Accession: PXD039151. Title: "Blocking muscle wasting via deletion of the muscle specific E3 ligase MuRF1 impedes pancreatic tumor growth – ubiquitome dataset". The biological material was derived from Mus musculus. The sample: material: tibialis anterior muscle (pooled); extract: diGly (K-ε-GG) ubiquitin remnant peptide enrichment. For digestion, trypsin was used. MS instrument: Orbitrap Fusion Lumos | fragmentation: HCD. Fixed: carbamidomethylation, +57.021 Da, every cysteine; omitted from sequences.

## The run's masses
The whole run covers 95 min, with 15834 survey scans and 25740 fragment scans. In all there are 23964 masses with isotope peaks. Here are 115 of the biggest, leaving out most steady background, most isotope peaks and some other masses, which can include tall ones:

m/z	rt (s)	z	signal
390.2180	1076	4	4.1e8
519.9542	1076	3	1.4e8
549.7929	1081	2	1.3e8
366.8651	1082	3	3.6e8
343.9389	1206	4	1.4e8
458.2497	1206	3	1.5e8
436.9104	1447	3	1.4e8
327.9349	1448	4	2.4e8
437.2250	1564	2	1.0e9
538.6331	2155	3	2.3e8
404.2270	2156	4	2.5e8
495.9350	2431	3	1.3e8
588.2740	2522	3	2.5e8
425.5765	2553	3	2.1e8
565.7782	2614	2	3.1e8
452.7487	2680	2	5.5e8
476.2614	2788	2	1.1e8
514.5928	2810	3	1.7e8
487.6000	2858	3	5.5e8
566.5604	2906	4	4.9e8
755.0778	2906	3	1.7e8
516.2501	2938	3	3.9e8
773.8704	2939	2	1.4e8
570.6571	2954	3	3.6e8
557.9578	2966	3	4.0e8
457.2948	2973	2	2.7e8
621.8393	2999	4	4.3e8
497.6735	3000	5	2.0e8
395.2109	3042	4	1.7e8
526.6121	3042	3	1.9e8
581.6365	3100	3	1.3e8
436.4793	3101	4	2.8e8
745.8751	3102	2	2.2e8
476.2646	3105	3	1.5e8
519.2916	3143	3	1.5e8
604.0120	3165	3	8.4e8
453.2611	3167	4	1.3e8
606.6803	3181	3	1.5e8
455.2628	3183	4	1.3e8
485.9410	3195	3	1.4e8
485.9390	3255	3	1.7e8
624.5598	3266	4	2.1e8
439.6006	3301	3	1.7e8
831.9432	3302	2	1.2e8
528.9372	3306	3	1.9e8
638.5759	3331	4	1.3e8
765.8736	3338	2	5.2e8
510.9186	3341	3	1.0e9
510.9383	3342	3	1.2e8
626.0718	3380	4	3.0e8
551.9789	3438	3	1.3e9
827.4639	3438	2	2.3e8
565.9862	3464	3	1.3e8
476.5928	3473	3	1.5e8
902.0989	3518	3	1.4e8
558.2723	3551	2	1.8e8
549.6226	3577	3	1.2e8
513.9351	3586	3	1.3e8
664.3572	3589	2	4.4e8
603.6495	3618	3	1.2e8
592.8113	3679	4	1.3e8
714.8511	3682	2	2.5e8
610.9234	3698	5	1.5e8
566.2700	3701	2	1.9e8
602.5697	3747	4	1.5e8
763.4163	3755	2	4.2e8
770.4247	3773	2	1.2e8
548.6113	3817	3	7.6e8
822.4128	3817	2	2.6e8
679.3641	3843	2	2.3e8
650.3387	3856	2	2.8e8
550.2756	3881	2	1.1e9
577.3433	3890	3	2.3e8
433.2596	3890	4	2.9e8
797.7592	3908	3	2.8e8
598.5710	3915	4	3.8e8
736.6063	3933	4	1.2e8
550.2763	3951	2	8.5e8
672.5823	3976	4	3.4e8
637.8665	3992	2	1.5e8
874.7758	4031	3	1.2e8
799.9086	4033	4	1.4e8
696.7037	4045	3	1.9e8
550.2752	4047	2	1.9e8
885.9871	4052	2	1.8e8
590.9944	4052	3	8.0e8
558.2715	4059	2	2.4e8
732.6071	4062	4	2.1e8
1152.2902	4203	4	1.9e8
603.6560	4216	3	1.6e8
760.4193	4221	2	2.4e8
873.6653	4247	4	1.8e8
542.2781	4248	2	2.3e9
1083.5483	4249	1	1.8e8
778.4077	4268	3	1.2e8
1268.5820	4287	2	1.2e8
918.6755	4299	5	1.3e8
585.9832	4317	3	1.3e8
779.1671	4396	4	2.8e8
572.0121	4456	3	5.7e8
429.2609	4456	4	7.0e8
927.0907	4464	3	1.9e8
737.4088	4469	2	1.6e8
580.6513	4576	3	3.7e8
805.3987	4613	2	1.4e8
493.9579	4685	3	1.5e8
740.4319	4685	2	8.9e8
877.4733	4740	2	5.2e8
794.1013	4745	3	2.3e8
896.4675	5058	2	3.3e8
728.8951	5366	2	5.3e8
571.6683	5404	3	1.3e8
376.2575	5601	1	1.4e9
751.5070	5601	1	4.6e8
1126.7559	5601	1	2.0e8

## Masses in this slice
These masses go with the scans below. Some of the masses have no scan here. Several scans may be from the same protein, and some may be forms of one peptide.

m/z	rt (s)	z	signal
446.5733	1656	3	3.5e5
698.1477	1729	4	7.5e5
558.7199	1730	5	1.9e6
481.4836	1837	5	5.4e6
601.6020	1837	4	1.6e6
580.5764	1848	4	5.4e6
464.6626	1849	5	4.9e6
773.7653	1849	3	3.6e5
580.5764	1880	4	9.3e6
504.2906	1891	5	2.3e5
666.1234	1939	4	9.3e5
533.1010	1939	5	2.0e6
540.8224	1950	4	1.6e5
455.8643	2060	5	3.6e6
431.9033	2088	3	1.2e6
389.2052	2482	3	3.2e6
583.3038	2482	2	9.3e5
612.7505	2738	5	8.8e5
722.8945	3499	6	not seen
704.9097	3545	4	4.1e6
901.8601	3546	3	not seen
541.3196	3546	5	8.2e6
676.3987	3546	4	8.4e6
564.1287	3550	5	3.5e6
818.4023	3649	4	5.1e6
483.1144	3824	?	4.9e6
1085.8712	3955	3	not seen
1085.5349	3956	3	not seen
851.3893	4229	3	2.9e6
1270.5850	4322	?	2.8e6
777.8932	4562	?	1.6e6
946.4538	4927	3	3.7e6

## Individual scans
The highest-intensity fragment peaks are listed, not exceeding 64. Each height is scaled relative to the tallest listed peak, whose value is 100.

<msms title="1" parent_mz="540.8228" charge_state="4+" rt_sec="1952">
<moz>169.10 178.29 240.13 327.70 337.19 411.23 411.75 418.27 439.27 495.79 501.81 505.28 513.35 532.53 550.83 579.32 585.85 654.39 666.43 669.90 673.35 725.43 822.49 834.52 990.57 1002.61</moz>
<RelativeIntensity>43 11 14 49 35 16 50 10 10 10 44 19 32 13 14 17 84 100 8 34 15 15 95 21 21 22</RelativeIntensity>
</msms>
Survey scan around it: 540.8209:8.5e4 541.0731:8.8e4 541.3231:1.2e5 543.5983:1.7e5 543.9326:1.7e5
Candidate sequences:
#1 VKKPAAAPAPAPAPAPAPAK(+114.04)PK	0.85
Source protein: Myosin light chain 1/3, skeletal muscle isoform (Myl1, P05977)
Matched peaks:
- y5, 654.39
- y5++, 327.70
- y6, 725.43
- y7, 822.49
- y7++, 411.75
- y9, 990.57
- y9++, 495.79
- b7, 666.43
- b9, 834.52
- b11, 1002.61
- b11++, 501.81
- b13++, 585.85
- b15++, 669.90
- PA internal, 169.10
- PAA internal, 240.13
- APAP internal, 337.19
- PAK(+114.04) internal, 411.23
- PAPAPA internal, 505.28
- PAPAK(+114.04) internal, 579.32

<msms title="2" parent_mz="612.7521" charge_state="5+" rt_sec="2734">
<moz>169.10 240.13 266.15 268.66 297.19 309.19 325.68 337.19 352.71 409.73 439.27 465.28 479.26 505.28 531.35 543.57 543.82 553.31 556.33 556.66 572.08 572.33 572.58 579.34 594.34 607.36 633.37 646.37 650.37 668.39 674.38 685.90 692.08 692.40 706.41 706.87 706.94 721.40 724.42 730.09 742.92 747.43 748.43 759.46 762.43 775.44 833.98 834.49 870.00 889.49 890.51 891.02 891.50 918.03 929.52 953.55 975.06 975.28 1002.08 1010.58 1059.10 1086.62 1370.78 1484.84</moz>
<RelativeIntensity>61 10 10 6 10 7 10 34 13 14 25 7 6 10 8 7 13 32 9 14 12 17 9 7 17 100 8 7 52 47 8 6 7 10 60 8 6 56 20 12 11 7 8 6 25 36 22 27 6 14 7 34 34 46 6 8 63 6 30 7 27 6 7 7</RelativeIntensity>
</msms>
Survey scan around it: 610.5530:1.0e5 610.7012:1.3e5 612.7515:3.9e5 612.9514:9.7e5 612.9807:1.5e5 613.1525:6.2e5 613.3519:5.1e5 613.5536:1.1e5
Candidate sequences:
#1 KPAAAPAPAPAPAPAPAKPK(+114.04)EEKIDLSAIK	0.40
#2 KPAAAPAPAPAPAPAPAK(+114.04)PKEEKIDLSAIK	0.25
#3 KPAAAPAPAPAPAPAPAKPKEEK(+114.04)IDLSAIK	0.20
#4 K(+114.04)PAAAPAPAPAPAPAPAKPKEEKIDLSAIK	0.15
The doubt is over which residue is modified.
Source protein: Myosin light chain 1/3, skeletal muscle isoform (Myl1, P05977)
Matched peaks under the best match:
- y5, 531.35
- y6, 646.37
- y7, 759.46
- y12, 1484.84
- y12++, 742.92
- y15++, 891.02
- y15+++, 594.34
- y17++, 975.06
- y17+++, 650.37
- y18++, 1010.58
- y19++, 1059.10
- y19+++, 706.41
- y20+++, 730.09
- y21+++, 762.43
- b3, 297.19
- b5, 439.27
- b6++, 268.66
- b7, 607.36
- b8++, 352.71
- b9, 775.44
- b13++, 556.33
- y14-NH3++, 833.98
- PA internal, 169.10
- PAA internal, 240.13
- PAP internal, 266.15
- APAP internal, 337.19
- PAPAK internal, 465.28
- PAAAPA internal, 479.26
- PAPAPA internal, 505.28
- y14-NH3++ iso1, 834.49

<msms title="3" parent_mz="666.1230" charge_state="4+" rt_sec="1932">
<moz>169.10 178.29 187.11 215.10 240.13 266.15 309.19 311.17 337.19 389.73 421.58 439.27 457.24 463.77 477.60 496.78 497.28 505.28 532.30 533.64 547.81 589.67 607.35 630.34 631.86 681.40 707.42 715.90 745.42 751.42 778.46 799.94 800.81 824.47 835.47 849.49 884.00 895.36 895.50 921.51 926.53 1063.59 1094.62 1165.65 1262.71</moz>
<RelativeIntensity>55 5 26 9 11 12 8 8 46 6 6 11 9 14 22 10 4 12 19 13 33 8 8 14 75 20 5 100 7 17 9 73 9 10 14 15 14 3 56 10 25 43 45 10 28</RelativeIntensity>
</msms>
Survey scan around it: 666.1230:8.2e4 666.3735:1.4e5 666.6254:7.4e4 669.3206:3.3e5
Candidate sequences:
#1 DVK(+114.04)KPAAAPAPAPAPAPAPAKPKEEK	0.85
#2 DVKK(+114.04)PAAAPAPAPAPAPAPAKPKEEK	0.10
The doubt is over which residue is modified.
Source protein: Myosin light chain 1/3, skeletal muscle isoform (Myl1, P05977)
Matched peaks under the best match:
- y5, 630.34
- y8, 926.53
- y8++, 463.77
- y10, 1094.62
- y10++, 547.81
- y11, 1165.65
- y12, 1262.71
- y12++, 631.86
- y12+++, 421.58
- y14++, 715.90
- y14+++, 477.60
- y15++, 751.42
- y16++, 799.94
- y16+++, 533.64
- y17++, 835.47
- y18++, 884.00
- y18+++, 589.67
- y25+++, 849.49
- b2, 215.10
- b3, 457.24
- b7, 824.47
- b8, 895.50
- b9++, 496.78
- b10, 1063.59
- b10++, 532.30
- a2, 187.11
- PA internal, 169.10
- PAA internal, 240.13
- PAP internal, 266.15
- PAAA internal, 311.17
- APAP internal, 337.19
- PAPAPA internal, 505.28

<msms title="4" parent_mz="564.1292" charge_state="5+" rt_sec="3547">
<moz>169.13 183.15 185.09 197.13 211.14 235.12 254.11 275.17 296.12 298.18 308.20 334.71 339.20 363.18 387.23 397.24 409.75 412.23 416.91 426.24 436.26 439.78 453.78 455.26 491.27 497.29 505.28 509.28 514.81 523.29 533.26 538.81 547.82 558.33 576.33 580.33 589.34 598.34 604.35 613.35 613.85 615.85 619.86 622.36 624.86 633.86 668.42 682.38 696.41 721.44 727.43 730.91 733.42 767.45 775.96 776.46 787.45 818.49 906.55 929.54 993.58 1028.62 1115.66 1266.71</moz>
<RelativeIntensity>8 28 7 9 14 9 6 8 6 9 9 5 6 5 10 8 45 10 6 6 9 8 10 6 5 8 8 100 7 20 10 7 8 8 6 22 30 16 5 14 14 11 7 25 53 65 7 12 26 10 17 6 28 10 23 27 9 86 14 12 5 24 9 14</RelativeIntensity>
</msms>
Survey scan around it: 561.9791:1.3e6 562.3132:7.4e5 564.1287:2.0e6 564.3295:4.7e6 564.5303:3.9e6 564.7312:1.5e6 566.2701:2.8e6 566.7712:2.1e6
Candidate sequences:
#1 SK(+114.04)RPIPISTTAPPIQSPLPVIPHQK	0.99
Source protein: LIM domain-binding protein 3 (Ldb3, Q9JKS4)
Matched peaks:
- y2, 275.17
- y3, 412.23
- y4, 509.28
- y5, 622.36
- y6, 721.44
- y7, 818.49
- y7++, 409.75
- y9, 1028.62
- y9++, 514.81
- y10, 1115.66
- y10++, 558.33
- y13++, 727.43
- y14++, 775.96
- b5, 696.41
- b6++, 397.24
- b7, 906.55
- b7++, 453.78
- b8, 993.58
- b8++, 497.29
- b9++, 547.82
- b10++, 598.34
- b11, 1266.71
- b11++, 633.86
- b12++, 682.38
- b12+++, 455.26
- b13++, 730.91
- b14++, 787.45
- y4-H2O, 491.27
- y11-H2O++, 613.35
- y11-NH3++, 613.85
- y14-NH3++, 767.45
- b9-H2O++, 538.81
- b10-H2O++, 589.34
- b11-H2O++, 624.86
- a5, 668.42
- PV-CO internal, 169.13
- PI-CO internal, 183.15
- SP internal, 185.09
- PV internal, 197.13
- PI internal, 211.14
- PH internal, 235.12
- PIS internal, 298.18
- PIP internal, 308.20
- PIQ internal, 339.20
- PIQS internal, 426.24
- PPIQ internal, 436.26
- PPIQS internal, 523.29
- y14++ iso1, 776.46

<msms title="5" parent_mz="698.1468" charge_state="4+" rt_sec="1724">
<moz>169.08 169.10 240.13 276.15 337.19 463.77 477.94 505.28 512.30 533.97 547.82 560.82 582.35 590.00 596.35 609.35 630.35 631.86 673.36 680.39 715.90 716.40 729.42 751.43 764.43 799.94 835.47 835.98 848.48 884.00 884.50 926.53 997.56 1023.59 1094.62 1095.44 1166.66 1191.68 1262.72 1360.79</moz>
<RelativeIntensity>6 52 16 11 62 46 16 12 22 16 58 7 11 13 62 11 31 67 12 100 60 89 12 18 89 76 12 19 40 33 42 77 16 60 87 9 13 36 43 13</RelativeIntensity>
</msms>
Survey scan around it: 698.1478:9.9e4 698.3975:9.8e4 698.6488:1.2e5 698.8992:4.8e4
Candidate sequences:
#1 KDVK(+114.04)KPAAAPAPAPAPAPAPAKPKEEK	0.45
#2 KDVKK(+114.04)PAAAPAPAPAPAPAPAKPKEEK	0.45
The doubt is over which residue is modified.
Source protein: Myosin light chain 1/3, skeletal muscle isoform (Myl1, P05977)
Matched peaks under the best match:
- y2, 276.15
- y5, 630.35
- y8, 926.53
- y8++, 463.77
- y9, 997.56
- y10, 1094.62
- y10++, 547.82
- y12, 1262.72
- y12++, 631.86
- y14++, 715.90
- y15++, 751.43
- y16++, 799.94
- y17++, 835.47
- y18++, 884.00
- b9, 1023.59
- b9++, 512.30
- b10++, 560.82
- b11, 1191.68
- b11++, 596.35
- b13++, 680.39
- b15++, 764.43
- b17++, 848.48
- PA internal, 169.10
- PAA internal, 240.13
- APAP internal, 337.19
- PAPAPA internal, 505.28
- y14++ iso1, 716.40
- y17++ iso1, 835.98
- y18++ iso1, 884.50

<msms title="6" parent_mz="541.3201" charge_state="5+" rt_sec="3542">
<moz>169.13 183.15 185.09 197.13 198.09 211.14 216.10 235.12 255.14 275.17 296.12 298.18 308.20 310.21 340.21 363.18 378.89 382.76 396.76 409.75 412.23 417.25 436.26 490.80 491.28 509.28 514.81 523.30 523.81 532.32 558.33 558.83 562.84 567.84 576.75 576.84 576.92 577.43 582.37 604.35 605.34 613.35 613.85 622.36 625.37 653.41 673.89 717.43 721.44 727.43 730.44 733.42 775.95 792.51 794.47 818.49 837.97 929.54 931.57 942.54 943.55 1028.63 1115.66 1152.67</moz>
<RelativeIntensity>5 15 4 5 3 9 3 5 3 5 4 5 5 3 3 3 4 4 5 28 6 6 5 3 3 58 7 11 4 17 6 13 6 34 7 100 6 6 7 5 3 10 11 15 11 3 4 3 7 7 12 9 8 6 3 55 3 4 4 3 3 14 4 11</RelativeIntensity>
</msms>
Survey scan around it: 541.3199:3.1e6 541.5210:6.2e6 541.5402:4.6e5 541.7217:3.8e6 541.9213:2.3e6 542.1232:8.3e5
Compared with scan 4, this peptide measures about 114.05 Da lighter. Shared peaks include that scan's y7, y7++, y9, y9++, y10, y10++, y13++ and y14++. Shifted by that mass, divided by the ion's charge: that scan's b5 to 582.37, b6++ to 340.21, b7 to 792.51, b7++ to 396.76, b9++ to 490.80.
Candidate sequences:
#1 SKRPIPISTTAPPIQSPLPVIPHQK	0.99
Source protein: LIM domain-binding protein 3 (Ldb3, Q9JKS4)
Matched peaks:
- y2, 275.17
- y3, 412.23
- y4, 509.28
- y4++, 255.14
- y5, 622.36
- y6, 721.44
- y7, 818.49
- y7++, 409.75
- y8, 931.57
- y9, 1028.63
- y9++, 514.81
- y10, 1115.66
- y10++, 558.33
- y13++, 727.43
- y14++, 775.95
- b5, 582.37
- b6++, 340.21
- b7, 792.51
- b7++, 396.76
- b9++, 490.80
- b11, 1152.67
- b11++, 576.84
- b12++, 625.37
- b12+++, 417.25
- b13++, 673.89
- b14++, 730.44
- b15++, 794.47
- b16++, 837.97
- y5-NH3, 605.34
- y11-H2O++, 613.35
- y11-NH3++, 613.85
- b10-H2O++, 532.32
- b11-H2O++, 567.84
- PV-CO internal, 169.13
- PI-CO internal, 183.15
- SP internal, 185.09
- PV internal, 197.13
- QS-H2O internal, 198.09
- PI internal, 211.14
- QS internal, 216.10
- PH internal, 235.12
- PIS internal, 298.18
- PIP internal, 308.20
- LPV internal, 310.21
- PHQ internal, 363.18
- PPIQ internal, 436.26

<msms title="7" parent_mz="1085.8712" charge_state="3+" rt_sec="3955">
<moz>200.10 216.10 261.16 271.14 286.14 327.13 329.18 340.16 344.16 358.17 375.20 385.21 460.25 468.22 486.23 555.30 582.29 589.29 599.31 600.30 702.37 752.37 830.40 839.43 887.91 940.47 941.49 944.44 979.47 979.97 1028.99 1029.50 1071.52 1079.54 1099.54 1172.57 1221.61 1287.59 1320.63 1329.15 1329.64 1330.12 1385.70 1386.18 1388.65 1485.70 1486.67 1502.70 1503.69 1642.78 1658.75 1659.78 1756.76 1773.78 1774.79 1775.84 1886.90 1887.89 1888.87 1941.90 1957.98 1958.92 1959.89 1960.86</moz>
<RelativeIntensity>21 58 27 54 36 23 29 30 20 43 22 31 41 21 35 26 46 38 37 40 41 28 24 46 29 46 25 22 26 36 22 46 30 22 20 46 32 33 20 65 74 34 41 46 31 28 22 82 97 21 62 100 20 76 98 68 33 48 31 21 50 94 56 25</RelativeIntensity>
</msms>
Candidate sequences:
#1 AAQSQLSQGDLVVAIDGVN(+0.98)TDTMTHLEAQNK	0.85
Source protein: LIM domain-binding protein 3 (Ldb3, Q9JKS4)
Matched peaks:
- y2, 261.16
- y4, 460.25
- y5, 589.29
- y6, 702.37
- y7, 839.43
- y8, 940.47
- y9, 1071.52
- y10, 1172.57
- y11, 1287.59
- y12, 1388.65
- y13, 1503.69
- y15, 1659.78
- y15++, 830.40
- y16, 1774.79
- y16++, 887.91
- y17, 1887.89
- y17++, 944.44
- y18, 1958.92
- y18++, 979.97
- y19++, 1029.50
- y23++, 1221.61
- y25++, 1329.15
- y26++, 1385.70
- b3, 271.14
- b4, 358.17
- b5, 486.23
- b6, 599.31
- b11, 1099.54
- y5-H2O++, 286.14
- y13-NH3, 1486.67
- y16-H2O, 1756.76
- y18-NH3, 1941.90
- y25-NH3++, 1320.63
- b4-H2O, 340.16
- b5-H2O, 468.22
- b6-NH3, 582.29
- AQ internal, 200.10
- QS internal, 216.10
- SQL internal, 329.18
- QSQ internal, 344.16
- GDLV internal, 385.21

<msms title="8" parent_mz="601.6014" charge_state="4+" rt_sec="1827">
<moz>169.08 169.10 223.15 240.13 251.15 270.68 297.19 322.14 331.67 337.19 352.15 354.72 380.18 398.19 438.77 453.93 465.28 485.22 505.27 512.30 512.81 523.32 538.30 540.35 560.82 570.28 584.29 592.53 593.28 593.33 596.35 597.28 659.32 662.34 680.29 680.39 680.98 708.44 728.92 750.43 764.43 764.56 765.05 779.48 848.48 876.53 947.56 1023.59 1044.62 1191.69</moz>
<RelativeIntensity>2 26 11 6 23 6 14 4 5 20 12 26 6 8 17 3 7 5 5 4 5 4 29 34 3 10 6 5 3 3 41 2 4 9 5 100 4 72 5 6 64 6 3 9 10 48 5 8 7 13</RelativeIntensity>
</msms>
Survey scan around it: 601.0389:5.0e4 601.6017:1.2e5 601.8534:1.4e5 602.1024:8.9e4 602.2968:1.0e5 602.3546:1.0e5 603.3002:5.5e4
Candidate sequences:
#1 K(+114.04)DVKKPAAAPAPAPAPAPAPAKPK	0.45
#2 KDVK(+114.04)KPAAAPAPAPAPAPAPAKPK	0.25
#3 KDVKK(+114.04)PAAAPAPAPAPAPAPAKPK	0.20
The doubt is over which residue is modified.
Source protein: Myosin light chain 1/3, skeletal muscle isoform (Myl1, P05977)
Matched peaks under the best match:
- y5, 540.35
- y5++, 270.68
- y7, 708.44
- y7++, 354.72
- y8, 779.48
- y9, 876.53
- y9++, 438.77
- y10, 947.56
- y11, 1044.62
- b9, 1023.59
- b9++, 512.30
- b11, 1191.69
- b11++, 596.35
- b13++, 680.39
- b13+++, 453.93
- b14++, 728.92
- b15++, 764.43
- b17++, 848.48
- y5-NH3, 523.32
- PA internal, 169.10
- PAA internal, 240.13
- KPA internal, 297.19
- APAP internal, 337.19
- PAPAK internal, 465.28
- PAPAPA internal, 505.27
- b9++ iso1, 512.81

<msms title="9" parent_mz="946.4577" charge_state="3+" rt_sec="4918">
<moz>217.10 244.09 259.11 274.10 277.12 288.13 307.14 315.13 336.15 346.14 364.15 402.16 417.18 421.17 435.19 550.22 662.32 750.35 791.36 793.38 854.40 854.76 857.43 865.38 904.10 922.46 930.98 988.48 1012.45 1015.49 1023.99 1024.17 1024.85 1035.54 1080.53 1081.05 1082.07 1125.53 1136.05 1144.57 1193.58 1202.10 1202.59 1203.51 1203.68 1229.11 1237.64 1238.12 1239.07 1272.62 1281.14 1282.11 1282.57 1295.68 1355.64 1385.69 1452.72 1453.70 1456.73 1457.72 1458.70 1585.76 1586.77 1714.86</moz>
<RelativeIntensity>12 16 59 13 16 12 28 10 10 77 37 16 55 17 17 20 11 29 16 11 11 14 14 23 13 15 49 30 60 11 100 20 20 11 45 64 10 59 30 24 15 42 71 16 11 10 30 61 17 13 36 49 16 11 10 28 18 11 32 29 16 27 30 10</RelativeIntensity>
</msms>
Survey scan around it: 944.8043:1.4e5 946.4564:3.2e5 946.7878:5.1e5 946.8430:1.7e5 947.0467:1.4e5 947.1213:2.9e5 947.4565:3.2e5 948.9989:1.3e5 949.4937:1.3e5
Candidate sequences:
#1 (+42.01)-SFSADQIADFKEAFLLFDRTGECK	0.99
Source protein: a variant or close relative of Myosin light chain 1/3, skeletal muscle isoform (Myl1, P05977)
Matched peaks:
- y2, 307.14
- y6, 750.35
- y7, 865.38
- y8, 1012.45
- y9, 1125.53
- y11, 1385.69
- y12, 1456.73
- y13, 1585.76
- y13++, 793.38
- y14++, 857.43
- y15++, 930.98
- y16++, 988.48
- y17++, 1023.99
- y18++, 1080.53
- y19++, 1144.57
- y20++, 1202.10
- y22++, 1281.14
- b2, 277.12
- b3, 364.15
- b4, 435.19
- b5, 550.22
- b7, 791.36
- y15-NH3++, 922.46
- y17-NH3++, 1015.49
- y19-NH3++, 1136.05
- y20-NH3++, 1193.58
- y21-NH3++, 1229.11
- y22-NH3++, 1272.62
- b2-H2O, 259.11
- b3-H2O, 346.14
- b4-H2O, 417.18
- a3, 336.15
- DQ internal, 244.09
- SAD internal, 274.10
- ADQ internal, 315.13
- SADQ internal, 402.16
- FSAD internal, 421.17
- y13 iso1, 1586.77

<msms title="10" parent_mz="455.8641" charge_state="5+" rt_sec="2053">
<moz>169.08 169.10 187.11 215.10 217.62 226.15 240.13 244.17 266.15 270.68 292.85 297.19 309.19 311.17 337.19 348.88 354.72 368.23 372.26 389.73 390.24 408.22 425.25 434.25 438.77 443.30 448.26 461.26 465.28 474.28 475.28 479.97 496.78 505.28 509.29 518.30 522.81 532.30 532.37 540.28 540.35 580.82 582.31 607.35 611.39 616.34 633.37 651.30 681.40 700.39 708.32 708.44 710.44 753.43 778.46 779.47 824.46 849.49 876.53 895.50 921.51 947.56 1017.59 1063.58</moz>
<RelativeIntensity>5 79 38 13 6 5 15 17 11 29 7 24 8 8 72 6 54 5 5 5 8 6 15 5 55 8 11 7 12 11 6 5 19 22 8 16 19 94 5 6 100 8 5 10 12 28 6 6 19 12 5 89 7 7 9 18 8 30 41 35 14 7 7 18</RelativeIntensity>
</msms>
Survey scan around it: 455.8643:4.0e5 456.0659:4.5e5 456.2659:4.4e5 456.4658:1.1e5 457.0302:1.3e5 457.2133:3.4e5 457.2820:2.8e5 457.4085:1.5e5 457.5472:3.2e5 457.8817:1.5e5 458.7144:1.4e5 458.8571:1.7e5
Against scan 3, the neutral mass is about 386.18 Da lighter. The peaks in common include that scan's b2, b7, b8, b9++, b10 and b10++. Shifted by that mass, divided by the ion's charge: scan 3's y5 to 244.17 (y2 here), y8 to 540.35 (y5 here), y8++ to 270.68 (y5++ here), y10 to 708.44 (y7 here), y10++ to 354.72 (y7++ here).
Candidate sequences:
#1 DVK(+114.04)KPAAAPAPAPAPAPAPAKPK	0.65
#2 DVKK(+114.04)PAAAPAPAPAPAPAPAKPK	0.30
The doubt is over which residue is modified.
Source protein: Myosin light chain 1/3, skeletal muscle isoform (Myl1, P05977)
Matched peaks under the best match:
- y2, 244.17
- y3, 372.26
- y4, 443.30
- y5, 540.35
- y5++, 270.68
- y6, 611.39
- y7, 708.44
- y7++, 354.72
- y8, 779.47
- y8++, 390.24
- y9, 876.53
- y9++, 438.77
- y9+++, 292.85
- y10, 947.56
- y10++, 474.28
- y11++, 522.81
- y11+++, 348.88
- b2, 215.10
- b6, 753.43
- b7, 824.46
- b8, 895.50
- b8++, 448.26
- b9++, 496.78
- b10, 1063.58
- b10++, 532.30
- b11++, 580.82
- b12++, 616.34
- b14++, 700.39
- y2-H2O, 226.15
- a2, 187.11
- PA internal, 169.10
- PAA internal, 240.13
- PAP internal, 266.15
- KPA internal, 297.19
- PAAA internal, 311.17
- APAP internal, 337.19
- KPAA internal, 368.23
- PAAAP internal, 408.22
- PAPAK internal, 465.28
- PAPAPA internal, 505.28

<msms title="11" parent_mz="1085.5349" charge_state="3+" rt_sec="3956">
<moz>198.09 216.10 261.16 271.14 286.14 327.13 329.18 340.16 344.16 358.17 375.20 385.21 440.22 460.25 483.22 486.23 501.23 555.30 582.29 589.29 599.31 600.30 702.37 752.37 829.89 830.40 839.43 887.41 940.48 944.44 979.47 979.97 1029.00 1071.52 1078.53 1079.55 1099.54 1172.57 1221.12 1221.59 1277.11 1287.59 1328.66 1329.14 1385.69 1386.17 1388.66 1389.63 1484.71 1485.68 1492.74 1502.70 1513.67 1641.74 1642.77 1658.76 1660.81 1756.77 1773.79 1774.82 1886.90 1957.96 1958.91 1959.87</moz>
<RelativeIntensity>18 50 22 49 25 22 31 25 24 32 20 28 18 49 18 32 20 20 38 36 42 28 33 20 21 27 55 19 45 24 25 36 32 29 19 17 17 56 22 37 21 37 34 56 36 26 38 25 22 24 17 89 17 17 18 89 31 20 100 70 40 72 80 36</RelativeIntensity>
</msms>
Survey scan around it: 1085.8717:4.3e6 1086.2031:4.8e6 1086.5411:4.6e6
Relative to scan 7, the neutral mass is about 1.01 Da lighter. The peaks in common include that scan's y5, y6, y7, y8, y9, y10, y11 and y12. Shifted by that mass, divided by the ion's charge: that scan's y13 to 1502.70, y15 to 1658.76, y15++ to 829.89, y16 to 1773.79, y16++ to 887.41.
Candidate sequences:
#1 AAQSQLSQGDLVVAIDGVNTDTMTHLEAQNK	0.99
Source protein: LIM domain-binding protein 3 (Ldb3, Q9JKS4)
Matched peaks:
- y2, 261.16
- y4, 460.25
- y5, 589.29
- y6, 702.37
- y7, 839.43
- y8, 940.48
- y9, 1071.52
- y10, 1172.57
- y11, 1287.59
- y12, 1388.66
- y13, 1502.70
- y15, 1658.76
- y15++, 829.89
- y16, 1773.79
- y16++, 887.41
- y17, 1886.90
- y18, 1957.96
- y18++, 979.47
- y19++, 1029.00
- y20++, 1078.53
- y23++, 1221.12
- y25++, 1328.66
- y28++, 1492.74
- b3, 271.14
- b4, 358.17
- b5, 486.23
- b6, 599.31
- b11, 1099.54
- b25++, 1277.11
- y5-H2O++, 286.14
- y13-NH3, 1485.68
- y15-NH3, 1641.74
- y16-NH3, 1756.77
- b4-H2O, 340.16
- b6-NH3, 582.29
- precursor-H2O+++, 1079.55
- QS-H2O internal, 198.09
- QS internal, 216.10
- SQL internal, 329.18
- QSQ internal, 344.16
- GDLV internal, 385.21
- y15++ iso1, 830.40
- y18++ iso1, 979.97

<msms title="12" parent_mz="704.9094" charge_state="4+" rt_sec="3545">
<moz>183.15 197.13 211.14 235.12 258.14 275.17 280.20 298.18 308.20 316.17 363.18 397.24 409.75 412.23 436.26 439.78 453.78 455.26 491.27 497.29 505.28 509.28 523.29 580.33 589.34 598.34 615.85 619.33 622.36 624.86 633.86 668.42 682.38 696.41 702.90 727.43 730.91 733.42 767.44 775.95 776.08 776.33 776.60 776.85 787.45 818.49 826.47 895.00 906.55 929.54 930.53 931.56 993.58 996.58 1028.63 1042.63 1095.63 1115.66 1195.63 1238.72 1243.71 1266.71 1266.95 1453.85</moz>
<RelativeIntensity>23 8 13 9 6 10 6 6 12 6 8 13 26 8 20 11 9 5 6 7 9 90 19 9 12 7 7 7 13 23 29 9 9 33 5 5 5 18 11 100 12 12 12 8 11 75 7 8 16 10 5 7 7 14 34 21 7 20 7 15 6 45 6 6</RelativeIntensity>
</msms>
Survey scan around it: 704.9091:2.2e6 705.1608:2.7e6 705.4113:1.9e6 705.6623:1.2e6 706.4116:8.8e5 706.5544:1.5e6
Same neutral mass as scan 4, in a different charge state and at about the same time. Shared peaks include scan 4's y4, y5, y7, y7++, y9, y10, y13++ and y14++.
Candidate sequences:
#1 SK(+114.04)RPIPISTTAPPIQSPLPVIPHQK	0.99
Source protein: LIM domain-binding protein 3 (Ldb3, Q9JKS4)
Matched peaks:
- y2, 275.17
- y3, 412.23
- y4, 509.28
- y5, 622.36
- y7, 818.49
- y7++, 409.75
- y8, 931.56
- y9, 1028.63
- y10, 1115.66
- y11, 1243.71
- y13, 1453.85
- y13++, 727.43
- y14++, 775.95
- b5, 696.41
- b6++, 397.24
- b7, 906.55
- b7++, 453.78
- b8, 993.58
- b8++, 497.29
- b10++, 598.34
- b11, 1266.71
- b11++, 633.86
- b12++, 682.38
- b12+++, 455.26
- b13++, 730.91
- b14++, 787.45
- b16++, 895.00
- y2-NH3, 258.14
- y4-H2O, 491.27
- y14-NH3++, 767.44
- b10-H2O++, 589.34
- b11-H2O++, 624.86
- a5, 668.42
- a11, 1238.72
- PI-CO internal, 183.15
- PV internal, 197.13
- PI internal, 211.14
- PH internal, 235.12
- PIS internal, 298.18
- PIP internal, 308.20
- PHQ internal, 363.18
- PPIQ internal, 436.26
- PPIQS internal, 523.29

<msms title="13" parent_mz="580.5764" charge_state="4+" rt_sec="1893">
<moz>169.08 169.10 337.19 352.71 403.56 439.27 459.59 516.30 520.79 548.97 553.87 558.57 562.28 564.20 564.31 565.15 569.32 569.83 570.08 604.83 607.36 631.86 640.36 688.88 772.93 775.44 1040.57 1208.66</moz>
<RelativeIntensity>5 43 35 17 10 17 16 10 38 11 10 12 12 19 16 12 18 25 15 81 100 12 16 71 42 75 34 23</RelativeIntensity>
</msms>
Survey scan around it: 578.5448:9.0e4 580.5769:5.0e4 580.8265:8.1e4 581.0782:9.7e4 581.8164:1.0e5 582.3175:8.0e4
Candidate sequences:
#1 KPAAAPAPAPAPAPAPAK(+114.04)PKEEK	0.45
#2 KPAAAPAPAPAPAPAPAKPK(+114.04)EEK	0.35
#3 KPAAAPAPAPAPAPAPAKPKEEK(+114.04)	0.10
The doubt is over which residue is modified.
Source protein: Myosin light chain 1/3, skeletal muscle isoform (Myl1, P05977)
Matched peaks under the best match:
- y10+++, 403.56
- y12+++, 459.59
- y14++, 772.93
- b5, 439.27
- b7, 607.36
- b8++, 352.71
- b9, 775.44
- b12, 1040.57
- b12++, 520.79
- b14, 1208.66
- b14++, 604.83
- b15++, 640.36
- b16++, 688.88
- PA internal, 169.10
- APAP internal, 337.19

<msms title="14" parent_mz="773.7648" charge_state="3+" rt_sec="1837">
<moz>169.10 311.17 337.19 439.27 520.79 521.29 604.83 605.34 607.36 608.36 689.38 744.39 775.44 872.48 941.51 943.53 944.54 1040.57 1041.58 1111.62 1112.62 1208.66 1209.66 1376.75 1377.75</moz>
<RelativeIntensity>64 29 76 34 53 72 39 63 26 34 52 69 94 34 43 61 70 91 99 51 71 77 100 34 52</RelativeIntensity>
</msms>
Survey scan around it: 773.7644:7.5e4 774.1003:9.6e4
Candidate sequences:
#1 KPAAAPAPAPAPAPAPAKPK(+114.04)EEK	0.90
Source protein: Myosin light chain 1/3, skeletal muscle isoform (Myl1, P05977)
Matched peaks:
- y5, 744.39
- b5, 439.27
- b7, 607.36
- b9, 775.44
- b10, 872.48
- b11, 943.53
- b12, 1040.57
- b12++, 520.79
- b13, 1111.62
- b14, 1208.66
- b14++, 604.83
- b16, 1376.75
- PA internal, 169.10
- PAAA internal, 311.17
- APAP internal, 337.19
- b12 iso1, 1041.58
- b14 iso1, 1209.66
- b16 iso1, 1377.75

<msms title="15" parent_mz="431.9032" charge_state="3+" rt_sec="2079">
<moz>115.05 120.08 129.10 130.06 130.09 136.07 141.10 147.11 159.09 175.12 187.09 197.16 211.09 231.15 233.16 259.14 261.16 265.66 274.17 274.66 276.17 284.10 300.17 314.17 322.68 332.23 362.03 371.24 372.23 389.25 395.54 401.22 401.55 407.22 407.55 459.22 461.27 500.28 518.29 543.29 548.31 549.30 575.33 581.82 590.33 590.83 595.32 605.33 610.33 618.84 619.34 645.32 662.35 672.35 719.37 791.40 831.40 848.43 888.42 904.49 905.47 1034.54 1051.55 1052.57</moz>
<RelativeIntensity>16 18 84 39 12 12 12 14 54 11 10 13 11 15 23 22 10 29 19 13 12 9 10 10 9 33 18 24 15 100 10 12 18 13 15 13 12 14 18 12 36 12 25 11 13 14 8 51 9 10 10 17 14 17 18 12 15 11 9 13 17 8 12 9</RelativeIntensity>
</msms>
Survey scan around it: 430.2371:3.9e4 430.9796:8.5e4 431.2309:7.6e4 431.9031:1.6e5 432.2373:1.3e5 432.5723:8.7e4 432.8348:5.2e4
Candidate sequences:
#1 KFIWNSEK(+114.04)K	0.98
Source protein: Sodium/potassium-transporting ATPase subunit beta-1 (Atp1b1, P14094)
Matched peaks:
- y1, 147.11
- y3, 518.29
- y4, 605.33
- y5, 719.37
- b2, 276.17
- b3, 389.25
- b4, 575.33
- b7, 905.47
- y1-H2O, 129.10
- y1-NH3, 130.09
- y3-H2O, 500.28
- b2-NH3, 259.14
- b3-H2O, 371.24
- b3-NH3, 372.23
- b5-NH3, 672.35
- b7-NH3, 888.42
- SEK(+114.04) internal, 459.22
- imm(F), 120.08
- imm(W), 159.09

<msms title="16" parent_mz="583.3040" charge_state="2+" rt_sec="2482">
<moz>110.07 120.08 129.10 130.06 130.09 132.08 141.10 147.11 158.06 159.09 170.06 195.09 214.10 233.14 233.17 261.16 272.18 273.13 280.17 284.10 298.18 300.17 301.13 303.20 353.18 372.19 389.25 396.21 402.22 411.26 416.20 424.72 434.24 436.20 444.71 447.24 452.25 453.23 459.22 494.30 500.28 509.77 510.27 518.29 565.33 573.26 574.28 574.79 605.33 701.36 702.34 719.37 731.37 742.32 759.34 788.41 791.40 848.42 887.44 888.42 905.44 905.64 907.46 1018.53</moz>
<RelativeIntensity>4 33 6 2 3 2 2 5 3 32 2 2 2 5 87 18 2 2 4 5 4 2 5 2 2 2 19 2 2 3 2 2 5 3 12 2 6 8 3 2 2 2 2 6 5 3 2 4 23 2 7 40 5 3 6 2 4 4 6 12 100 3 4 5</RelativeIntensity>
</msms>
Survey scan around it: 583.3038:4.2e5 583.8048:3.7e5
Compared with scan 15, this peptide measures about 128.09 Da lighter. Recurring here: that scan's y1, y3, y4 and y5. Shifted by that mass: scan 15's b3 to 261.16 (b2 here), b4 to 447.24 (b3 here).
Candidate sequences:
#1 FIWNSEK(+114.04)K	0.99
Source protein: Sodium/potassium-transporting ATPase subunit beta-1 (Atp1b1, P14094)
Matched peaks:
- y1, 147.11
- y2, 389.25
- y3, 518.29
- y4, 605.33
- y5, 719.37
- y6, 905.44
- y6++, 453.23
- y7, 1018.53
- y7++, 509.77
- b2, 261.16
- b3, 447.24
- y1-H2O, 129.10
- y1-NH3, 130.09
- y3-H2O, 500.28
- y5-H2O, 701.36
- y5-NH3, 702.34
- y6-H2O, 887.44
- y6-NH3, 888.42
- y6-NH3++, 444.71
- b6-H2O, 759.34
- a2, 233.17
- precursor-NH3++, 574.79
- IW-CO internal, 272.18
- WN-CO internal, 273.13
- IW internal, 300.17
- WN internal, 301.13
- EK(+114.04) internal, 372.19
- SEK(+114.04) internal, 459.22
- NSEK(+114.04) internal, 573.26
- imm(F), 120.08
- imm(W), 159.09

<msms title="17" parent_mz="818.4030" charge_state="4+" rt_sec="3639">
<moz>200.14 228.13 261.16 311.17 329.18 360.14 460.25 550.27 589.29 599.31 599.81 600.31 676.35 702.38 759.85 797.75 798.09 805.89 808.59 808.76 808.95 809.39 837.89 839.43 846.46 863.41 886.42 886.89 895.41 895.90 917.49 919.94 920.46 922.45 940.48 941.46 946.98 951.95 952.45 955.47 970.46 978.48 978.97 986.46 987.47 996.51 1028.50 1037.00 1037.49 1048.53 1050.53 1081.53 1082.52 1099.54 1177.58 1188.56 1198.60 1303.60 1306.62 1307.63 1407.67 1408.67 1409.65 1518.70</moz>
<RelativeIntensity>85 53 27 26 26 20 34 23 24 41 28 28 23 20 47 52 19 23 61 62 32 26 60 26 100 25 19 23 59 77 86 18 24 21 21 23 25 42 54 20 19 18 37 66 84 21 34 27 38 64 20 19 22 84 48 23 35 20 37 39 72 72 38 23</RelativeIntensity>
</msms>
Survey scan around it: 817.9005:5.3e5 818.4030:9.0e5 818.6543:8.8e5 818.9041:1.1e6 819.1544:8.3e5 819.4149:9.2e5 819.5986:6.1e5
Relative to scan 11, the neutral mass is about 16.00 Da heavier. Shared peaks include scan 11's b6, b11, y2, y4, y5, y6, y7 and y8. Moved by the same mass, divided by the ion's charge: that scan's y10 to 1188.56, y11 to 1303.60, y13 to 1518.70, y15++ to 837.89, y16++ to 895.41.
Candidate sequences:
#1 AAQSQLSQGDLVVAIDGVNTDTM(+15.99)THLEAQNK	0.99
Source protein: LIM domain-binding protein 3 (Ldb3, Q9JKS4)
Matched peaks:
- y2, 261.16
- y4, 460.25
- y5, 589.29
- y6, 702.38
- y7, 839.43
- y8, 940.48
- y10, 1188.56
- y11, 1303.60
- y13, 1518.70
- y13++, 759.85
- y14++, 809.39
- y15++, 837.89
- y16++, 895.41
- y17++, 951.95
- y18++, 987.47
- y19++, 1037.00
- b6, 599.31
- b10, 986.46
- b11, 1099.54
- b12, 1198.60
- y15-CH4SO++, 805.89
- y16-CH4SO++, 863.41
- y16-NH3++, 886.89
- y17-CH4SO++, 919.94
- y18-CH4SO++, 955.47
- y18-H2O++, 978.48
- y19-NH3++, 1028.50
- b11-H2O, 1081.53
- b11-NH3, 1082.52
- y16++ iso1, 895.90
- y17++ iso1, 952.45
- y18-H2O++ iso1, 978.97
- y19++ iso1, 1037.49
Further peaks fit a co-eluting peptide: NLTEEMAGLDETIAK/2 at m/z 817.90, with b2 228.13, b3 329.18, y6 676.35, y8 846.46, y9 917.49, y10 1048.53, y11 1177.58, y12 1306.62, y13 1407.67

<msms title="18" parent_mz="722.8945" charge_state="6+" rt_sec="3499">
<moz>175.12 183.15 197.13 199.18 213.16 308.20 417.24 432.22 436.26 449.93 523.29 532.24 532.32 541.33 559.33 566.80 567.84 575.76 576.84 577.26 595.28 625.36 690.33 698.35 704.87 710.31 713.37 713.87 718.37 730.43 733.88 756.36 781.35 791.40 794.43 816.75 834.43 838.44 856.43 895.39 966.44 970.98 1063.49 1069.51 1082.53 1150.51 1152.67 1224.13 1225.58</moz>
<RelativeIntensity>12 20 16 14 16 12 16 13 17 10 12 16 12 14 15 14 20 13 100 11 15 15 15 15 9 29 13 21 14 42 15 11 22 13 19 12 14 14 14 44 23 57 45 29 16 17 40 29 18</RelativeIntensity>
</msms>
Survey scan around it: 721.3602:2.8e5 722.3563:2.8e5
Candidate sequences:
#1 SKRPIPISTTAPPIQSPLPVIPHQK(+114.04)VVANSPANADYQER selected as M+1	0.90
Source protein: a variant or close relative of LIM domain-binding protein 3 (Ldb3, Q9JKS4)
Matched peaks:
- y1, 175.12
- y3, 432.22
- y4, 595.28
- y5, 710.31
- y6, 781.35
- y7, 895.39
- y8, 966.44
- y9, 1063.49
- y9++, 532.24
- y10, 1150.51
- y10++, 575.76
- y18++, 1069.51
- y21++, 1224.13
- b10++, 541.33
- b11, 1152.67
- b11++, 576.84
- b12++, 625.36
- b12+++, 417.24
- b14++, 730.43
- y4-H2O, 577.26
- b10-H2O++, 532.32
- b11-H2O++, 567.84
- PV internal, 197.13
- VI internal, 213.16
- PIP internal, 308.20
- PPIQ internal, 436.26

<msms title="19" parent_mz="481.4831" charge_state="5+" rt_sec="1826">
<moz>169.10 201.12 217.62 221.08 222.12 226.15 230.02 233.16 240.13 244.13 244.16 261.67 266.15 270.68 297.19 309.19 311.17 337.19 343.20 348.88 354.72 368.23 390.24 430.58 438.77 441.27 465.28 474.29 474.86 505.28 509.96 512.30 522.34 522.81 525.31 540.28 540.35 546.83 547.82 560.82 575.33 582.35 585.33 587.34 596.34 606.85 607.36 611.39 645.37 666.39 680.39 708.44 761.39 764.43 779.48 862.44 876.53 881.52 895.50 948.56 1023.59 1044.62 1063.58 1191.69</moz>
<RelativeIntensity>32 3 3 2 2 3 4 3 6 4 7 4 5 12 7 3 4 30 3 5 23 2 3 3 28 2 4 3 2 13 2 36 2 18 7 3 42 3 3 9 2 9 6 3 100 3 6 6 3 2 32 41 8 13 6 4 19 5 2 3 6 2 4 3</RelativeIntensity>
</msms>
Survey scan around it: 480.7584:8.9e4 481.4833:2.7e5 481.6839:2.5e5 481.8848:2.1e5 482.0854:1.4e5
Candidate sequences:
#1 KDVK(+114.04)KPAAAPAPAPAPAPAPAKPK	0.90
Source protein: Myosin light chain 1/3, skeletal muscle isoform (Myl1, P05977)
Matched peaks:
- y2, 244.16
- y5, 540.35
- y5++, 270.68
- y6, 611.39
- y7, 708.44
- y7++, 354.72
- y8, 779.48
- y8++, 390.24
- y9, 876.53
- y9++, 438.77
- y10++, 474.29
- y11, 1044.62
- y11++, 522.81
- y11+++, 348.88
- y13++, 606.85
- b2, 244.13
- b3, 343.20
- b4, 585.33
- b7, 881.52
- b7++, 441.27
- b9, 1023.59
- b9++, 512.30
- b10++, 560.82
- b11, 1191.69
- b11++, 596.34
- b13++, 680.39
- b15++, 764.43
- b15+++, 509.96
- y2-H2O, 226.15
- b11-H2O++, 587.34
- PA internal, 169.10
- PAA internal, 240.13
- PAP internal, 266.15
- KPA internal, 297.19
- PAAA internal, 311.17
- APAP internal, 337.19
- KPAA internal, 368.23
- PAPAK internal, 465.28
- PAPAPA internal, 505.28

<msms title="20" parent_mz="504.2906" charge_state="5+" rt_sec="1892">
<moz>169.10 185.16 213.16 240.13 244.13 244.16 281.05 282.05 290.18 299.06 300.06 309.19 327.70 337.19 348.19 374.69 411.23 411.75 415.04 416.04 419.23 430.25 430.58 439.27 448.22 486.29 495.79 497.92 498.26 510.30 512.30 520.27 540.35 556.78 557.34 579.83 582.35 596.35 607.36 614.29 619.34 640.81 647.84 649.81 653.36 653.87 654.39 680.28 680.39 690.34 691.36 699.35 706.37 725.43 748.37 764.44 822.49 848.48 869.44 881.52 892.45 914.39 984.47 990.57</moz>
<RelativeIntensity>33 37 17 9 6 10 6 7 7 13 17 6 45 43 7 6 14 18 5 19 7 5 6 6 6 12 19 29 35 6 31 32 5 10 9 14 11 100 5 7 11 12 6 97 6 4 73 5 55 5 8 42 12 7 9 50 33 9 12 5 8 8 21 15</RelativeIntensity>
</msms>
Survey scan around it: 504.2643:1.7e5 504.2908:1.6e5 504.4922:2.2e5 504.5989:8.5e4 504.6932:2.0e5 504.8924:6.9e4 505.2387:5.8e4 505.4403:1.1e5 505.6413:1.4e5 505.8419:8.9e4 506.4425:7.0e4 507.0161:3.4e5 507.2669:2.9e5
Candidate sequences:
#1 KDVK(+114.04)KPAAAPAPAPAPAPAPAK(+114.04)PK	0.25
#2 KDVKK(+114.04)PAAAPAPAPAPAPAPAK(+114.04)PK	0.25
#3 K(+114.04)DVKKPAAAPAPAPAPAPAPAK(+114.04)PK	0.25
#4 KDVK(+114.04)KPAAAPAPAPAPAPAPAKPK(+114.04)	0.05
The doubt is over which residue is modified.
Source protein: Myosin light chain 1/3, skeletal muscle isoform (Myl1, P05977), if the peptide is right
Matched peaks under the best match:
- y2, 244.16
- y4, 557.34
- y5, 654.39
- y5++, 327.70
- y6, 725.43
- y7, 822.49
- y7++, 411.75
- y9, 990.57
- y9++, 495.79
- y11++, 579.83
- b2, 244.13
- b7, 881.52
- b9++, 512.30
- b11++, 596.35
- b12+++, 430.25
- b13++, 680.39
- b15++, 764.44
- b17++, 848.48
- PA internal, 169.10
- PAA internal, 240.13
- APAP internal, 337.19
- PAK(+114.04) internal, 411.23

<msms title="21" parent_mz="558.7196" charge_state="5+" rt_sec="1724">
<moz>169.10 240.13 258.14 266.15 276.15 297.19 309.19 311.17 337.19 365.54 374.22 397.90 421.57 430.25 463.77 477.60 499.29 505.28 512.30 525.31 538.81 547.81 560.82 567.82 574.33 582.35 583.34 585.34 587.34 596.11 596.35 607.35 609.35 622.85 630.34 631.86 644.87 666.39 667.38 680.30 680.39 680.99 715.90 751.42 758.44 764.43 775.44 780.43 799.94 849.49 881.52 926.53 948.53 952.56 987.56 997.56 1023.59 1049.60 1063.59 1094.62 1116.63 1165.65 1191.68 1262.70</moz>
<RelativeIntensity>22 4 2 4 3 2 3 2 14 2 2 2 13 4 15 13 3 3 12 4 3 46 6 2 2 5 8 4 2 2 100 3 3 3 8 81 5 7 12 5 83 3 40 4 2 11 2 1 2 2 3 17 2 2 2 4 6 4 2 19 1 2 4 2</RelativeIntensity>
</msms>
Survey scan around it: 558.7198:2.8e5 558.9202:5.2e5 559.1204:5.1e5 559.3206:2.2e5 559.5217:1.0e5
Against scan 3, this peptide measures about 128.10 Da heavier. The peaks in common include scan 3's y12, y12++, y12+++, y14++, y14+++, y15++, y16++ and y25+++. Moved by the same mass, divided by the ion's charge: scan 3's b3 to 585.34 (b4 here), b7 to 952.56 (b8 here), b8 to 1023.59 (b9 here), b9++ to 560.82 (b10++ here), b10 to 1191.68 (b11 here).
Candidate sequences:
#1 KDVK(+114.04)KPAAAPAPAPAPAPAPAKPKEEK	0.65
#2 K(+114.04)DVKKPAAAPAPAPAPAPAPAKPKEEK	0.30
The doubt is over which residue is modified.
Source protein: Myosin light chain 1/3, skeletal muscle isoform (Myl1, P05977)
Matched peaks under the best match:
- y2, 276.15
- y5, 630.34
- y6, 758.44
- y8, 926.53
- y8++, 463.77
- y9, 997.56
- y9++, 499.29
- y10, 1094.62
- y10++, 547.81
- y10+++, 365.54
- y11, 1165.65
- y11++, 583.34
- y12, 1262.70
- y12++, 631.86
- y12+++, 421.57
- y13++, 667.38
- y14++, 715.90
- y14+++, 477.60
- y15++, 751.42
- y16++, 799.94
- y25+++, 849.49
- b4, 585.34
- b7, 881.52
- b8, 952.56
- b9, 1023.59
- b9++, 512.30
- b10++, 560.82
- b10+++, 374.22
- b11, 1191.68
- b11++, 596.35
- b11+++, 397.90
- b12++, 644.87
- b12+++, 430.25
- b13++, 680.39
- b15++, 764.43
- y2-H2O, 258.14
- y10-H2O++, 538.81
- y11-H2O++, 574.33
- y12-H2O++, 622.85
- b11-H2O++, 587.34
- PA internal, 169.10
- PAA internal, 240.13
- PAP internal, 266.15
- KPA internal, 297.19
- PAAA internal, 311.17
- APAP internal, 337.19
- PAPAPA internal, 505.28

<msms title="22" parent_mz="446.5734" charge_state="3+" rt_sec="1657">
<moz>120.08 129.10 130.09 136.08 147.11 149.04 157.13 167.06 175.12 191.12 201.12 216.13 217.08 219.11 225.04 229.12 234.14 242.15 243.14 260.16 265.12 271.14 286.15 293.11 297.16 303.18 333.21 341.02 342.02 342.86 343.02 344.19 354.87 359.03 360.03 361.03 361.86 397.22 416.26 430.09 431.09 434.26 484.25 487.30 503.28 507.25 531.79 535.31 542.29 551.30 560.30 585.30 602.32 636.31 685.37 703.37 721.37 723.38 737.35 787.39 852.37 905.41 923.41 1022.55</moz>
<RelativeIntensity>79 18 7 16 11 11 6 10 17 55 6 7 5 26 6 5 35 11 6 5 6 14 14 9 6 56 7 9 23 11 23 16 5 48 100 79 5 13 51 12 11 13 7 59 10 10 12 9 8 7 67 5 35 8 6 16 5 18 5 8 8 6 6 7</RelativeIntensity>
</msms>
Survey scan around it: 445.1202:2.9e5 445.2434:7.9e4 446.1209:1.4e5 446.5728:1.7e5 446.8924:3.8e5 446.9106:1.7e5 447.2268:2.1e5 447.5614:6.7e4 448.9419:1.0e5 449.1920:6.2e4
Candidate sequences:
#1 FAPGK(+114.04)STTTVSK	0.99
Source protein: LIM domain-binding protein 3 (Ldb3, Q9JKS4)
Matched peaks:
- y1, 147.11
- y2, 234.14
- y3, 333.21
- y4, 434.26
- y5, 535.31
- y7, 723.38
- y9, 1022.55
- y10++, 560.30
- b2, 219.11
- y1-H2O, 129.10
- y1-NH3, 130.09
- y2-H2O, 216.13
- y10-H2O++, 551.30
- a2, 191.12
- PGK(+114.04) internal, 397.22
- PGK(+114.04)S internal, 484.25
- PGK(+114.04)ST internal, 585.30
- imm(F), 120.08

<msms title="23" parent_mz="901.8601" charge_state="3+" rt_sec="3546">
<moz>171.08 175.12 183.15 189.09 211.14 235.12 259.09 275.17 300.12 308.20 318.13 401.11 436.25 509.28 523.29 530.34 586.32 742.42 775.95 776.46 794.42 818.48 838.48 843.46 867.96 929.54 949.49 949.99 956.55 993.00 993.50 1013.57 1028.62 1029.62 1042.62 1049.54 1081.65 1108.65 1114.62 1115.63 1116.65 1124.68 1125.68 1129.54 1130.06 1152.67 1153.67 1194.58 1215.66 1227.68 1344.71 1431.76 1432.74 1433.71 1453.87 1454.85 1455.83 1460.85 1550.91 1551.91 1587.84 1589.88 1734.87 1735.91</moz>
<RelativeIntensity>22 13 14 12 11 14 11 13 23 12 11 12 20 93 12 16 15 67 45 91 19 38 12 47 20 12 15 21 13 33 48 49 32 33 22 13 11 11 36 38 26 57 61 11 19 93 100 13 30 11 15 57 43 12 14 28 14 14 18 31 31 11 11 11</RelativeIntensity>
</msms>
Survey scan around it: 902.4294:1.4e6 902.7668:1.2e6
Candidate sequences: no peptide assigned

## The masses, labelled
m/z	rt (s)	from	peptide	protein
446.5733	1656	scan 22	FAPGK(+114.04)STTTVSK	Ldb3
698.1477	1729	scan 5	KDVK(+114.04)KPAAAPAPAPAPAPAPAKPKEEK (site uncertain)	Myl1
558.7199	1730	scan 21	KDVK(+114.04)KPAAAPAPAPAPAPAPAKPKEEK (site uncertain)	Myl1
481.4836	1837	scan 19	KDVK(+114.04)KPAAAPAPAPAPAPAPAKPK	Myl1
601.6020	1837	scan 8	K(+114.04)DVKKPAAAPAPAPAPAPAPAKPK (site uncertain)	Myl1
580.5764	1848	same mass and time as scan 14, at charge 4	KPAAAPAPAPAPAPAPAKPK(+114.04)EEK	Myl1
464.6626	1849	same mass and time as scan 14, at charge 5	KPAAAPAPAPAPAPAPAKPK(+114.04)EEK	Myl1
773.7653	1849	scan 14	KPAAAPAPAPAPAPAPAKPK(+114.04)EEK	Myl1
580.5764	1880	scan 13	KPAAAPAPAPAPAPAPAK(+114.04)PKEEK (site uncertain)	Myl1
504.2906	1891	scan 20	KDVK(+114.04)KPAAAPAPAPAPAPAPAK(+114.04)PK (only a guess)	Myl1, if the peptide is right
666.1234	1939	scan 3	DVK(+114.04)KPAAAPAPAPAPAPAPAKPKEEK (site uncertain)	Myl1
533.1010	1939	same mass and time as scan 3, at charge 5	DVK(+114.04)KPAAAPAPAPAPAPAPAKPKEEK (site uncertain)	Myl1
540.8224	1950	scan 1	VKKPAAAPAPAPAPAPAPAK(+114.04)PK	Myl1
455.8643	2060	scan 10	DVK(+114.04)KPAAAPAPAPAPAPAPAKPK (site uncertain)	Myl1
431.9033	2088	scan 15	KFIWNSEK(+114.04)K	Atp1b1
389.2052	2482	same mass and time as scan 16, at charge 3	FIWNSEK(+114.04)K	Atp1b1
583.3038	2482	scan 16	FIWNSEK(+114.04)K	Atp1b1
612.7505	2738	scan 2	KPAAAPAPAPAPAPAPAKPK(+114.04)EEKIDLSAIK (site uncertain)	Myl1
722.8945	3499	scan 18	SKRPIPISTTAPPIQSPLPVIPHQK(+114.04)VVANSPANADYQER selected as M+1	a variant or close relative of Ldb3
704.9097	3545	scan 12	SK(+114.04)RPIPISTTAPPIQSPLPVIPHQK	Ldb3
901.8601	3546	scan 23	unknown	-
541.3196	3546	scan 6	SKRPIPISTTAPPIQSPLPVIPHQK	Ldb3
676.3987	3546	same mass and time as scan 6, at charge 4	SKRPIPISTTAPPIQSPLPVIPHQK	Ldb3
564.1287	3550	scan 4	SK(+114.04)RPIPISTTAPPIQSPLPVIPHQK	Ldb3
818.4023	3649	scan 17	AAQSQLSQGDLVVAIDGVNTDTM(+15.99)THLEAQNK	Ldb3
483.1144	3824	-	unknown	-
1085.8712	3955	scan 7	AAQSQLSQGDLVVAIDGVN(+0.98)TDTMTHLEAQNK	Ldb3
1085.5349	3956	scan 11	AAQSQLSQGDLVVAIDGVNTDTMTHLEAQNK	Ldb3
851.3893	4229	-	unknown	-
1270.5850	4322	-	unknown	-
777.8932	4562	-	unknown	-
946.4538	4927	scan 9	(+42.01)-SFSADQIADFKEAFLLFDRTGECK	a variant or close relative of Myl1

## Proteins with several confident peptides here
- Scans 1, 2, 3, 5, 8, 9, 10, 13, 14, 19 and 21: 8 peptides of Myosin light chain 1/3, skeletal muscle isoform (Myl1, P05977) or of its close relatives. Scan 20 may belong here too.
- Scans 4, 6, 7, 11, 12, 17, 18 and 22: 4 peptides of LIM domain-binding protein 3 (Ldb3, Q9JKS4) or of its close relatives.
- Scans 15 and 16: 2 peptides of Sodium/potassium-transporting ATPase subunit beta-1 (Atp1b1, P14094). These scans cover residues 14-22 of its 304 residues.